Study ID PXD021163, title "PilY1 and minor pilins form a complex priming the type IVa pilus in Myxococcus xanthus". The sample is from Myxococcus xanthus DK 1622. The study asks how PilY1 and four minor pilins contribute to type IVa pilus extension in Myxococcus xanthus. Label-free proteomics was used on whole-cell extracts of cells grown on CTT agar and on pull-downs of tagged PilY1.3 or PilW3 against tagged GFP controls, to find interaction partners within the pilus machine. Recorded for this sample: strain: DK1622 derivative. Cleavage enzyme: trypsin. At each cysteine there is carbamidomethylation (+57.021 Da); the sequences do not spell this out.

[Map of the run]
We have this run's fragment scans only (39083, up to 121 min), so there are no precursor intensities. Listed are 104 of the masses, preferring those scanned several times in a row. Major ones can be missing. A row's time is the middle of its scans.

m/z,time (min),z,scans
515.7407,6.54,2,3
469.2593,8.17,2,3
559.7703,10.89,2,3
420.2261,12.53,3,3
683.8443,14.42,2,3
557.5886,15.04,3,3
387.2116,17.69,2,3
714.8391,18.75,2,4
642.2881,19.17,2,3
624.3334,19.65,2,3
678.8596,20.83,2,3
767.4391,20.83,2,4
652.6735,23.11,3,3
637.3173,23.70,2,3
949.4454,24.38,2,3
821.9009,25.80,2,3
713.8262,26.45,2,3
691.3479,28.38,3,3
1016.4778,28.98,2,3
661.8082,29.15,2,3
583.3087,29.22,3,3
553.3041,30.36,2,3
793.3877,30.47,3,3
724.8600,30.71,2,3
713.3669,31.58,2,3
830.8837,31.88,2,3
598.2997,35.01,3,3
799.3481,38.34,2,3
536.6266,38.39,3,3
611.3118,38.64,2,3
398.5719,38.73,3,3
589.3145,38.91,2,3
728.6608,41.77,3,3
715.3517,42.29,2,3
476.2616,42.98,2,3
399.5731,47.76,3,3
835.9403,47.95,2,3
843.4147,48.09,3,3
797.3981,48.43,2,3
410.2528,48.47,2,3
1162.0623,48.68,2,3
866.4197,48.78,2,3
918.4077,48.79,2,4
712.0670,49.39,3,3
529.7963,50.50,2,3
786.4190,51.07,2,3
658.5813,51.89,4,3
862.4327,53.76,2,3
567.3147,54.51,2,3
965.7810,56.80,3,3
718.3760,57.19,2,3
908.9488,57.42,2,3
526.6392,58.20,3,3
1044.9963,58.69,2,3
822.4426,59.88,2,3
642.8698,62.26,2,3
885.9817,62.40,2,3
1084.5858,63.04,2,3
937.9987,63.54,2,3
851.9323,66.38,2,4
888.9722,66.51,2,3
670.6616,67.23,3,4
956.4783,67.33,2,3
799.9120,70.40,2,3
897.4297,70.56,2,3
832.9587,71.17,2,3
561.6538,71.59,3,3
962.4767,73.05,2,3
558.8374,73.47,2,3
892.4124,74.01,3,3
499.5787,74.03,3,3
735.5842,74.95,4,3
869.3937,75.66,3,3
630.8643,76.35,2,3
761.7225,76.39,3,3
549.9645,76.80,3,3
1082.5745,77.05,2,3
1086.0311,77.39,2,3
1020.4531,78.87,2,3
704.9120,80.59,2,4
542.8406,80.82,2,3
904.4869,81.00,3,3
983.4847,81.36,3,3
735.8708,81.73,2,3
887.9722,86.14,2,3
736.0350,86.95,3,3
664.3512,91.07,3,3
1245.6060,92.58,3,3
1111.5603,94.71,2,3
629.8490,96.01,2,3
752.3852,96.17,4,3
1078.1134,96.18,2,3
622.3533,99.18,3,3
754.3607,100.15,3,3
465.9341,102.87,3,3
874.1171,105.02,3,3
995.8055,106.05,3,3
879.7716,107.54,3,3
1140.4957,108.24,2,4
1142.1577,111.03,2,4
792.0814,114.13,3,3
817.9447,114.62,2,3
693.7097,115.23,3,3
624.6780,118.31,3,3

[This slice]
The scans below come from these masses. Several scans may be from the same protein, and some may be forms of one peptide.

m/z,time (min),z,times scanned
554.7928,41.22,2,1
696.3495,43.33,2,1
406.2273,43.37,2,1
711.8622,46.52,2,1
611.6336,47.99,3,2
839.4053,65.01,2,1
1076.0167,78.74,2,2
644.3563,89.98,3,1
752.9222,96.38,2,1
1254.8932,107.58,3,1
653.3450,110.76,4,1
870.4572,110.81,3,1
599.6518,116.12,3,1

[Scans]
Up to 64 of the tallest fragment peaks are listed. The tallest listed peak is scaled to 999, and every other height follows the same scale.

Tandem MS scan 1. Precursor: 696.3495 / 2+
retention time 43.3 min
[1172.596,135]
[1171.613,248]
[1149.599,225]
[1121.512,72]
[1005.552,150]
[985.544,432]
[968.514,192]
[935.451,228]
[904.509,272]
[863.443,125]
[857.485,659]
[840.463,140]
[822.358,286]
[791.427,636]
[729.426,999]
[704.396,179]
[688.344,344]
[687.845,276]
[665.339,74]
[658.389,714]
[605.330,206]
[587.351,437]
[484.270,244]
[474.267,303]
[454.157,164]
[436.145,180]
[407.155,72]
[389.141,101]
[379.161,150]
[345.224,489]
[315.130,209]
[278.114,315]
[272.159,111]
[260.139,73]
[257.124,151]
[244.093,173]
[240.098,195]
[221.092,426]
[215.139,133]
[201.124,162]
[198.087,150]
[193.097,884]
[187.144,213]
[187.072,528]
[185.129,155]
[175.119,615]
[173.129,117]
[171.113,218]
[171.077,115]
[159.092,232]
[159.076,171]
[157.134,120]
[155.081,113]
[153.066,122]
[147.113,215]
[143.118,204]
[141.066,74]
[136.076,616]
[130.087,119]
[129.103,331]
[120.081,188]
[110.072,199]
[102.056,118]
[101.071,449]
Assigned peaks: 101.07 -> imm. Q; 102.06 -> imm. E; 136.08 -> imm. Y; 143.12 -> GL-CO internal; 157.13 -> AL-CO internal; 159.08 -> GE-CO internal; 171.11 -> GL internal; 175.12 -> y(1); 185.13 -> AL internal; 187.07 -> GE internal; 193.10 -> a(2); 221.09 -> b(2); 257.12 -> QQ internal; 278.11 -> b(3); 315.13 -> GEQ internal; 345.22 -> y(3); 379.16 -> a(4); 389.14 -> b(4)-H2O; 407.16 -> b(4); 474.27 -> y(4); 484.27 -> y(9)-H2O++; 587.35 -> y(5); 658.39 -> y(6); 729.43 -> y(7); 840.46 -> y(8)-NH3; 857.49 -> y(8); 968.51 -> y(9)-NH3; 985.54 -> y(9); 1171.61 -> y(11)
Best match: GYGEQQAALEGLR [0.99]

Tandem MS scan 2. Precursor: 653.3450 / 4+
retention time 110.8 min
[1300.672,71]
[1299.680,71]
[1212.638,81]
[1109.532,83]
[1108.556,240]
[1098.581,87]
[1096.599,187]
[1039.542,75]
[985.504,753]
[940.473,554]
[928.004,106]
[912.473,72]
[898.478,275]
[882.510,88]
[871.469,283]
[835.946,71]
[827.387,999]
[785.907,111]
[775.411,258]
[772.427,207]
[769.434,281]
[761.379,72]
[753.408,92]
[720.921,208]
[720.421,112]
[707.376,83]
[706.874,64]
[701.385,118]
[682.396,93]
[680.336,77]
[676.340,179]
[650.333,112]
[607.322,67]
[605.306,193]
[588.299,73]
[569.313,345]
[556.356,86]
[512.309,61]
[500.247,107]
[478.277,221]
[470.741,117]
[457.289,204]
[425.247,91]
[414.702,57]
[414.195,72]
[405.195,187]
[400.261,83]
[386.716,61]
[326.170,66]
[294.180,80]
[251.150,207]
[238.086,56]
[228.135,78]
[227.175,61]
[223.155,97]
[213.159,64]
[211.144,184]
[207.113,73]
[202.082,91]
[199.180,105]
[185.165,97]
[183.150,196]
Assigned peaks: 185.17 -> LV-CO internal; 202.08 -> SN internal; 213.16 -> LV internal; 223.16 -> HI-CO internal; 228.14 -> y(6)+++; 251.15 -> HI internal; 405.20 -> b(7)-H2O++; 414.20 -> b(7)++; 470.74 -> b(8)++; 500.25 -> b(4); 569.31 -> y(5); 650.33 -> y(12)++; 680.34 -> b(6)-H2O; 682.40 -> y(6); 706.87 -> y(13)++; 707.38 -> y(13)++ 13C; 769.43 -> y(7); 775.41 -> y(22)+++; 785.91 -> y(15)++; 827.39 -> b(7); 898.48 -> y(8); 912.47 -> a(8); 940.47 -> b(8); 985.50 -> y(9); 1039.54 -> b(9); 1096.60 -> y(21)-NH3++; 1098.58 -> y(10); 1108.56 -> b(10)-H2O; 1109.53 -> b(10)-NH3; 1212.64 -> y(11); 1299.68 -> y(12); 1300.67 -> y(12) 13C
Best match: ERDVPTELVSALSNISESLGSHIR as its M+1 isotope [0.99]

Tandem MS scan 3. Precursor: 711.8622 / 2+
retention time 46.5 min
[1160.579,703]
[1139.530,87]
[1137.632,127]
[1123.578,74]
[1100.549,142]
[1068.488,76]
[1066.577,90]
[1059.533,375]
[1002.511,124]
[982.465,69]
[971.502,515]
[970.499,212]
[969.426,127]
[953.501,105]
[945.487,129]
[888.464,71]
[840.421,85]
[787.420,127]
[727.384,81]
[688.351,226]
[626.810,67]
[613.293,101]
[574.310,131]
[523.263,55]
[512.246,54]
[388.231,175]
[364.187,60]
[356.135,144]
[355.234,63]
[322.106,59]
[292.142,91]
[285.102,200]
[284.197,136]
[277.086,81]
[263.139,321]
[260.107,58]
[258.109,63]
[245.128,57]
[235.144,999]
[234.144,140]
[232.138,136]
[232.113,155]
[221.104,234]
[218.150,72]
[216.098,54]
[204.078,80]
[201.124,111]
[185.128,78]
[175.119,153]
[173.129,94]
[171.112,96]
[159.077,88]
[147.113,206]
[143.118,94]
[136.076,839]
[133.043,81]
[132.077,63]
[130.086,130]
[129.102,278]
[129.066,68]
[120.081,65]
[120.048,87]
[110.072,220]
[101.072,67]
Assigned peaks: 136.08 -> imm. Y; 159.08 -> TG internal; 173.13 -> VT-CO internal; 175.12 -> y(1); 201.12 -> VT internal; 216.10 -> TGG internal; 232.14 -> y(2); 235.14 -> a(2); 245.13 -> b(2)-H2O; 263.14 -> b(2); 364.19 -> b(3); 388.23 -> y(4); 574.31 -> y(5); 688.35 -> y(6); 787.42 -> y(7); 888.46 -> y(8); 945.49 -> y(9); 1002.51 -> y(10); 1059.53 -> y(11); 1160.58 -> y(12)
Best match: YVTGGGTVNWGVGR [0.99]

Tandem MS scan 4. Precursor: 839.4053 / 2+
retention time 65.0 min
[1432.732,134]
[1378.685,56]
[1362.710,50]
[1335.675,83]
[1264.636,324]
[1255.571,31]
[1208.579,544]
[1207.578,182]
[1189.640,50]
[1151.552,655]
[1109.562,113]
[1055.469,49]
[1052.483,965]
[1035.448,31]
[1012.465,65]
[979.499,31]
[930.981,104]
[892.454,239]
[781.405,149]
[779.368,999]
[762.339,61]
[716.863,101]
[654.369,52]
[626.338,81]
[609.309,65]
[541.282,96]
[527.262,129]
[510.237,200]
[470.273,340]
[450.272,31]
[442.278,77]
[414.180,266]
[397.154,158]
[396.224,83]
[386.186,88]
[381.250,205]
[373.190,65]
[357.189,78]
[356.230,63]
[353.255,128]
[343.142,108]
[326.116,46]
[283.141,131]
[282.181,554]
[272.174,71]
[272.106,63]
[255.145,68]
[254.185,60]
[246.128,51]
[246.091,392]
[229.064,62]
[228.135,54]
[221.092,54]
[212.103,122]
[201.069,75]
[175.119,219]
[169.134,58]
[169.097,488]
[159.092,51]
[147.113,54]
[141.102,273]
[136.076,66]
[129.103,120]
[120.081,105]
Assigned peaks: 136.08 -> imm. Y; 141.10 -> PA-CO internal; 169.10 -> PA internal; 175.12 -> y(1); 212.10 -> NP internal; 229.06 -> b(2)-NH3; 246.09 -> b(2); 282.18 -> PAL internal; 283.14 -> NPA internal; 326.12 -> b(3)-NH3; 343.14 -> b(3); 373.19 -> LVC internal; 381.25 -> PALV internal; 386.19 -> a(4); 396.22 -> NPAL internal; 397.15 -> b(4)-NH3; 414.18 -> b(4); 510.24 -> b(5)-NH3; 527.26 -> b(5); 541.28 -> PALVC internal; 609.31 -> b(6)-NH3; 626.34 -> b(6); 654.37 -> PALVCI internal; 716.86 -> y(12)++; 762.34 -> y(6)-NH3; 779.37 -> y(6); 892.45 -> y(7); 1035.45 -> y(8)-NH3; 1052.48 -> y(8); 1151.55 -> y(9); 1264.64 -> y(10); 1335.68 -> y(11); 1432.73 -> y(12)
Best match: MNPALVCIPTYNER [0.98]

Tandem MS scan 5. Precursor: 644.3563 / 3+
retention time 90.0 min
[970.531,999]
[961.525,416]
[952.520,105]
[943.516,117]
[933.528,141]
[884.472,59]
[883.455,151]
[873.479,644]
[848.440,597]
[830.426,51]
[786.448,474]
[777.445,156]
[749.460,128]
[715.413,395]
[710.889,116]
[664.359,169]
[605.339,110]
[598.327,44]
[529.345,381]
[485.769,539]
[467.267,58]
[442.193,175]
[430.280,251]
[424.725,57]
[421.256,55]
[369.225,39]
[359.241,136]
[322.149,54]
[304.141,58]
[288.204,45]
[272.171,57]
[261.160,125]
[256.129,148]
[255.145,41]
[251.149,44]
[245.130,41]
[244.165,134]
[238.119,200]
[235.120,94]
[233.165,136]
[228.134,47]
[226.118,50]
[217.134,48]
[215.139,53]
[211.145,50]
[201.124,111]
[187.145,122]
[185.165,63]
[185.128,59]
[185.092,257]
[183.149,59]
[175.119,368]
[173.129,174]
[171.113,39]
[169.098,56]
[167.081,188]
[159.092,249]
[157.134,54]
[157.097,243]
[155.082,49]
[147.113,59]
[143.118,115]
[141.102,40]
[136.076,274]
Assigned peaks: 143.12 -> LG-CO internal; 157.10 -> a(2); 157.13 -> AL-CO internal; 159.09 -> imm. W; 167.08 -> b(2)-H2O; 171.11 -> LG internal; 175.12 -> y(1); 183.15 -> LP-CO internal; 185.09 -> b(2); 185.13 -> AL internal; 211.15 -> LP internal; 235.12 -> PH internal; 238.12 -> PSA-H2O internal; 251.15 -> HL internal; 256.13 -> PSA internal; 304.14 -> b(3)-H2O; 322.15 -> b(3); 359.24 -> y(3); 421.26 -> HLGL internal; 424.73 -> b(8)++; 430.28 -> y(4); 442.19 -> PSAAD internal; 485.77 -> y(10)++; 529.35 -> y(5); 605.34 -> b(6); 715.41 -> y(7); 786.45 -> y(8); 830.43 -> b(8)-H2O; 848.44 -> b(8); 873.48 -> y(9); 933.53 -> a(9); 943.52 -> b(9)-H2O; 952.52 -> y(10)-H2O; 961.53 -> b(9); 970.53 -> y(10)
Best match: SPHLGLWGLPSAADVALAR [0.99]

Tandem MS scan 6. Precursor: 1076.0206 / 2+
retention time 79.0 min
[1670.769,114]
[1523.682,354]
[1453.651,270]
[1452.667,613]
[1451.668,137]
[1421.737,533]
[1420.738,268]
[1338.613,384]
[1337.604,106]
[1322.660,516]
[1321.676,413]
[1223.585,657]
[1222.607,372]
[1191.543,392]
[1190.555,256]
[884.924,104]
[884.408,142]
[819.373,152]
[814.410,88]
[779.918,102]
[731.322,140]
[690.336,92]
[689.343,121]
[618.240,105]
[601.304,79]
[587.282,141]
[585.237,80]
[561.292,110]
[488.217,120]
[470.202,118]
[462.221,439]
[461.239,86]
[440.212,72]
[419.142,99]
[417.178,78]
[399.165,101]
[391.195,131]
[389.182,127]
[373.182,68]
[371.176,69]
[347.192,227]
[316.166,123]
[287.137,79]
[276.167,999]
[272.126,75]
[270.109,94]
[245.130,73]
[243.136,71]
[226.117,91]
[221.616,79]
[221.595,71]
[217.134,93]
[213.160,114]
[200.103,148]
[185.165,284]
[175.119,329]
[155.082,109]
Assigned peaks: none made
Best match: no reliable match

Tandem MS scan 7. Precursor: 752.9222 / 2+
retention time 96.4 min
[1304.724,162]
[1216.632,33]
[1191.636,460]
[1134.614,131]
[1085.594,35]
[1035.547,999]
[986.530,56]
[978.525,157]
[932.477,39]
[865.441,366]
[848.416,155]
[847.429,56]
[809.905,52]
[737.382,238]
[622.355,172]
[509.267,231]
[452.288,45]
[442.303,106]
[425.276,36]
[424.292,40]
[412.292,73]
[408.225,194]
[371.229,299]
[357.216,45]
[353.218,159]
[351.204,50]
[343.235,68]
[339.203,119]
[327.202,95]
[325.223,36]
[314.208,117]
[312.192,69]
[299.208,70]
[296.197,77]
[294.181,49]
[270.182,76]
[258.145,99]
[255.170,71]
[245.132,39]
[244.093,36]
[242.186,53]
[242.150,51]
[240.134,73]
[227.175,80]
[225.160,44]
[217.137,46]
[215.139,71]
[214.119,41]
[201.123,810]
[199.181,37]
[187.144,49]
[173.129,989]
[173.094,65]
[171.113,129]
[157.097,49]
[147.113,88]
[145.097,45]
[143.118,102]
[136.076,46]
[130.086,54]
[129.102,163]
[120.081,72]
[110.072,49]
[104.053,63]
Assigned peaks: 120.08 -> imm. F; 129.10 -> y(1)-H2O; 130.09 -> y(1)-NH3; 143.12 -> LG-CO internal; 147.11 -> y(1); 157.10 -> GV internal; 171.11 -> LG internal; 173.13 -> a(2); 187.14 -> LT-CO internal; 199.18 -> IL-CO internal; 201.12 -> b(2); 214.12 -> GVG internal; 215.14 -> LT internal; 227.18 -> IL internal; 242.15 -> IQ internal; 244.09 -> QD internal; 270.18 -> LGV internal; 294.18 -> y(2); 296.20 -> b(3)-H2O; 314.21 -> b(3); 327.20 -> LGVG internal; 343.24 -> a(4); 351.20 -> y(3); 353.22 -> b(4)-H2O; 371.23 -> b(4); 408.23 -> y(4); 452.29 -> b(5)-H2O; 509.27 -> y(5); 622.36 -> y(6); 737.38 -> y(7); 847.43 -> y(8)-H2O; 848.42 -> y(8)-NH3; 865.44 -> y(8); 978.53 -> y(9); 1035.55 -> y(10); 1134.61 -> y(11); 1191.64 -> y(12); 1304.72 -> y(13)
Best match: SILGVGIQDLTGGFK [0.99]

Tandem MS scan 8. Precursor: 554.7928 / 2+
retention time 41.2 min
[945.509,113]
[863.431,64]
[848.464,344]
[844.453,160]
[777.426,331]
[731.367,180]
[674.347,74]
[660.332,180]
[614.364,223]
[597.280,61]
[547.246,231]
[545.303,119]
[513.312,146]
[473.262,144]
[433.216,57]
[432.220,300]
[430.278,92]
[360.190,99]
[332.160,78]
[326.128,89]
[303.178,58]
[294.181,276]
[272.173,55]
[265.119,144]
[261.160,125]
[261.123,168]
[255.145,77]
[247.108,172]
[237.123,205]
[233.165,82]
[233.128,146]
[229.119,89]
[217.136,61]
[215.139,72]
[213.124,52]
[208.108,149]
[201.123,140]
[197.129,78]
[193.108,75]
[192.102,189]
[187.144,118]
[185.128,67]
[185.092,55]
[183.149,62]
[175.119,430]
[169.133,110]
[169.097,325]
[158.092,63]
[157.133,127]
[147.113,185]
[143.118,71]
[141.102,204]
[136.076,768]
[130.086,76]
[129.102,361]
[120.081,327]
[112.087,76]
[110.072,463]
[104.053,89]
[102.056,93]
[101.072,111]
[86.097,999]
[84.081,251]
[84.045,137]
Assigned peaks: 86.10 -> imm. L/I; 112.09 -> imm. R-NH3; 136.08 -> imm. Y; 158.09 -> y(1)-NH3; 175.12 -> y(1); 233.13 -> a(2); 255.15 -> y(2)-NH3; 261.12 -> b(2); 272.17 -> y(2); 332.16 -> b(3); 473.26 -> y(9)++; 513.31 -> y(5); 614.36 -> y(6); 777.43 -> y(7); 848.46 -> y(8); 945.51 -> y(9)
Best match: YPAYTGLAPR [0.99]

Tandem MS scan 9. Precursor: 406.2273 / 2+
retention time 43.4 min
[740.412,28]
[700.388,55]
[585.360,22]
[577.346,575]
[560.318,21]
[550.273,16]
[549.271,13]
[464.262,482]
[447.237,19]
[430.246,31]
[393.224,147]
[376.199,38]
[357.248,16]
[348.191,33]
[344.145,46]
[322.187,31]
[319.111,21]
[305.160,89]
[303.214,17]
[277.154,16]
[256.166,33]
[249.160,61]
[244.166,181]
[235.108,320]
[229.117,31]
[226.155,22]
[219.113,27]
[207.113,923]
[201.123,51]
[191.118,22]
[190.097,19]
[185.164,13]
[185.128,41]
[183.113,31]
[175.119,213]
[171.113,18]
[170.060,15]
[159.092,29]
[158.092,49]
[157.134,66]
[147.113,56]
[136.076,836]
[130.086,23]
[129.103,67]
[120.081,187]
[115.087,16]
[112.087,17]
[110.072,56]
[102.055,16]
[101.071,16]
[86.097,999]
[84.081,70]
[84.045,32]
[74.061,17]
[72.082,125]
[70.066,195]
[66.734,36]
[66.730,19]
Assigned peaks: 86.10 -> imm. L/I; 112.09 -> imm. R-NH3; 120.08 -> imm. F; 136.08 -> imm. Y; 157.13 -> LA-CO internal; 158.09 -> y(1)-NH3; 175.12 -> y(1); 185.13 -> LA internal; 191.12 -> AF-CO internal; 207.11 -> a(2); 219.11 -> AF internal; 235.11 -> b(2); 249.16 -> YL-CO internal; 256.17 -> LAA internal; 277.15 -> YL internal; 305.16 -> y(2)-NH3; 322.19 -> y(2); 348.19 -> b(3); 376.20 -> y(3)-NH3; 393.22 -> y(3); 447.24 -> y(4)-NH3; 464.26 -> y(4); 560.32 -> y(5)-NH3; 577.35 -> y(5); 740.41 -> y(6)
Best match: AYLAAFR [0.99]

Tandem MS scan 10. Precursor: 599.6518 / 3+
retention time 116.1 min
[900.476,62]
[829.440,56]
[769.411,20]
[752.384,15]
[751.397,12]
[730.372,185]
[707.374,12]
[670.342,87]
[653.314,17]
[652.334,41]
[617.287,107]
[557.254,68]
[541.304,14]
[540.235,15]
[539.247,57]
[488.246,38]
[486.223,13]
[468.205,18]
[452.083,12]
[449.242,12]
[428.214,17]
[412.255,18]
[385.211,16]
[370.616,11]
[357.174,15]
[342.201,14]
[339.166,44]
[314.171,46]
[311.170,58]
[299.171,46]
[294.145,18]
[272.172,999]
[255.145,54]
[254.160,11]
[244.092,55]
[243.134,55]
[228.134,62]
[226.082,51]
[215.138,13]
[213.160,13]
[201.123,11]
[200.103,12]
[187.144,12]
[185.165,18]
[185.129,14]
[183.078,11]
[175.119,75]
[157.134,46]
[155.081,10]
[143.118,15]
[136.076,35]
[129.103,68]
Assigned peaks: 157.13 -> AI-CO internal; 175.12 -> y(1); 185.13 -> AI internal; 185.17 -> IV-CO internal; 200.10 -> QA internal; 213.16 -> IV internal; 215.14 -> IE-CO internal; 226.08 -> b(2)-H2O; 228.13 -> NI internal; 243.13 -> IE internal; 244.09 -> b(2); 254.16 -> y(2)-H2O; 255.15 -> y(2)-NH3; 272.17 -> y(2); 299.17 -> VQA internal; 314.17 -> IEA internal; 339.17 -> b(3)-H2O; 342.20 -> VLE internal; 357.17 -> b(3); 412.26 -> AIVQ internal; 428.21 -> NIEA internal; 468.21 -> b(4)-H2O; 486.22 -> b(4); 488.25 -> y(4); 539.25 -> b(5)-H2O; 540.24 -> b(5)-NH3; 557.25 -> b(5); 617.29 -> y(5); 652.33 -> b(6)-H2O; 653.31 -> b(6)-NH3; 670.34 -> b(6); 730.37 -> y(6); 751.40 -> b(7)-H2O; 752.38 -> b(7)-NH3; 769.41 -> b(7); 829.44 -> y(7); 900.48 -> y(8)
Best match: ENIEAIVQAVLETDPR [0.99]

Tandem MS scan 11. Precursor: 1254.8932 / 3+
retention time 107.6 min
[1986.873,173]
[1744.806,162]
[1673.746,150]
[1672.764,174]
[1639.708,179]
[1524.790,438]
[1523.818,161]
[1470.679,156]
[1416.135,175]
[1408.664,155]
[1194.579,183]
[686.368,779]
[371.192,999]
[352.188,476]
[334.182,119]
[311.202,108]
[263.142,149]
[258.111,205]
Assigned peaks: 258.11 -> QE internal; 371.19 -> b(3); 686.37 -> y(6); 1194.58 -> y(11); 1416.14 -> y(25)++; 1470.68 -> y(13); 1639.71 -> y(29)++; 1672.76 -> y(15); 1986.87 -> y(18)
Best match: LQELGMQMDEMLENLDQASDEFGGEQHPELAEK as its M+1 isotope [0.90]

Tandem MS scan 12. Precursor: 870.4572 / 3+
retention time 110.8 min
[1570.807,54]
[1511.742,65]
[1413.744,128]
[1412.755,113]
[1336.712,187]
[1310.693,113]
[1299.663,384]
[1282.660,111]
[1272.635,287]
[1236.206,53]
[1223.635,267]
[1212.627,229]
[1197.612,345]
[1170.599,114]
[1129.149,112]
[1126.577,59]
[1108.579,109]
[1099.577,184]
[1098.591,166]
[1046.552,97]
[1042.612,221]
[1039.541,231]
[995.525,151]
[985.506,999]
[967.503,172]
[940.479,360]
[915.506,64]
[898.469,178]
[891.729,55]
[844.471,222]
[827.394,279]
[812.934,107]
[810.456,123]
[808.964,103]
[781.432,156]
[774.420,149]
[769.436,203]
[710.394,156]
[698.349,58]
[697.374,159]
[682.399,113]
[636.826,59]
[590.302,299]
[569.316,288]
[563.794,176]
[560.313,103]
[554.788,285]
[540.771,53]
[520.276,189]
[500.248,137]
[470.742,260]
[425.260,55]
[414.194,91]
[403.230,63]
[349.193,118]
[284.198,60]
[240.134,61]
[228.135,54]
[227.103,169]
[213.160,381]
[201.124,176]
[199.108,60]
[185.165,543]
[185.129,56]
Assigned peaks: 185.13 -> AL internal; 185.17 -> LV-CO internal; 199.11 -> PT internal; 201.12 -> LS internal; 213.16 -> LV internal; 228.14 -> NI internal; 414.19 -> b(7)++; 425.26 -> y(3); 470.74 -> b(8)++; 500.25 -> b(4); 520.28 -> b(9)++; 554.79 -> b(10)-H2O++; 563.79 -> b(10)++; 569.32 -> y(5); 590.30 -> b(11)-H2O++; 682.40 -> y(6); 698.35 -> b(6); 769.44 -> y(7); 812.93 -> b(15)++; 827.39 -> b(7); 898.47 -> y(8); 940.48 -> b(8); 967.50 -> y(9)-H2O; 985.51 -> y(9); 1039.54 -> b(9); 1046.55 -> y(20)-H2O++; 1098.59 -> y(10); 1108.58 -> b(10)-H2O; 1126.58 -> b(10); 1197.61 -> b(11); 1212.63 -> y(11); 1282.66 -> y(12)-NH3; 1299.66 -> y(12); 1310.69 -> b(12); 1412.76 -> y(13); 1570.81 -> y(15)
Best match: ERDVPTELVSALSNISESLGSHIR [0.98]
Probable second peptide in the scan: NTRPAAVAVDLDLPEMAGWVVLDR (3+), giving 403.23 -> y(3); 710.39 -> b(7); 781.43 -> b(8); 844.47 -> y(7); 915.51 -> y(8); 995.53 -> b(10); 1223.64 -> b(12); 1272.64 -> y(11)

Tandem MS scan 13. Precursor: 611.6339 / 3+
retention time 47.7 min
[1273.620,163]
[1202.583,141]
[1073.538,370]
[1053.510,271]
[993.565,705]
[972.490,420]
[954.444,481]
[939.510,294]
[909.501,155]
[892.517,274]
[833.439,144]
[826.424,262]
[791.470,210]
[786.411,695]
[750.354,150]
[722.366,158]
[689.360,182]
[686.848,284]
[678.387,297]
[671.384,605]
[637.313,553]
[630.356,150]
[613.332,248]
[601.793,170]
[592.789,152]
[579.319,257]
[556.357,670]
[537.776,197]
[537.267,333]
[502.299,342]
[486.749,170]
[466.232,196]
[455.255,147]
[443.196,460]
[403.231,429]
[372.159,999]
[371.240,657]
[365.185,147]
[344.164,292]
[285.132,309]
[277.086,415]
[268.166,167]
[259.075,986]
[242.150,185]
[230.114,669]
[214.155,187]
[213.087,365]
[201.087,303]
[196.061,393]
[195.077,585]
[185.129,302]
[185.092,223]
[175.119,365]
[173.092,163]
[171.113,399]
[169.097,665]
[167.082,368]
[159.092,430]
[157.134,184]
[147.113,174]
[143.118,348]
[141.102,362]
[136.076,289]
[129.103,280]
Assigned peaks: none made
Best match: no peptide assigned
Seems to contain ions of: TQTTIVLTSMK (2+), giving 147.11 -> y(1); 230.11 -> b(2); 365.19 -> y(3); 466.23 -> y(4); 579.32 -> y(5); 678.39 -> y(6); 791.47 -> y(7); 892.52 -> y(8); 993.57 -> y(9)

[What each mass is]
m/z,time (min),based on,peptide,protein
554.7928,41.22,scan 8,YPAYTGLAPR,Membrane protein (Q1CY09)
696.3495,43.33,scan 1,GYGEQQAALEGLR,Membrane protein (Q1CY09)
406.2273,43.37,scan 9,AYLAAFR,"Glycosyl transferase, group 2 family protein (Q1D392)"
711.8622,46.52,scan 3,YVTGGGTVNWGVGR,"Glycosyl transferase, group 2 family protein (Q1D392)"
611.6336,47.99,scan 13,no label,-
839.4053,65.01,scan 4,MNPALVCIPTYNER,"Glycosyl transferase, group 2 family protein (Q1D392)"
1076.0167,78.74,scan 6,no label,-
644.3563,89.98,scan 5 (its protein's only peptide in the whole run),SPHLGLWGLPSAADVALAR,"Ferrichrome ABC transporter, ATP-binding protein (Q1CY32) (rests on one peptide)"
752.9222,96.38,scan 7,SILGVGIQDLTGGFK,"Glycosyl transferase, group 2 family protein (Q1D392)"
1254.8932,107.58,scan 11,LQELGMQMDEMLENLDQASDEFGGEQHPELAEK as its M+1 isotope,Membrane protein (Q1CY09)
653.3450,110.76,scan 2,ERDVPTELVSALSNISESLGSHIR as its M+1 isotope,Membrane protein (Q1CY09)
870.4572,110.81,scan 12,ERDVPTELVSALSNISESLGSHIR,Membrane protein (Q1CY09)
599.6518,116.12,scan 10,ENIEAIVQAVLETDPR,"Glycosyl transferase, group 2 family protein (Q1D392)"

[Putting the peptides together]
- Scans 1, 2, 8, 11 and 12: 4 peptides of Membrane protein (MXAN_6594, Q1CY09). These scans cover residues 234-243, 507-530, 686-718 and 954-966 of its 1047 residues.
- Scans 3, 4, 7, 9 and 10: 5 peptides of Glycosyl transferase, group 2 family protein (MXAN_4719, Q1D392). These scans cover residues 1-30, 72-78, 121-134 and 147-161 of its 234 residues.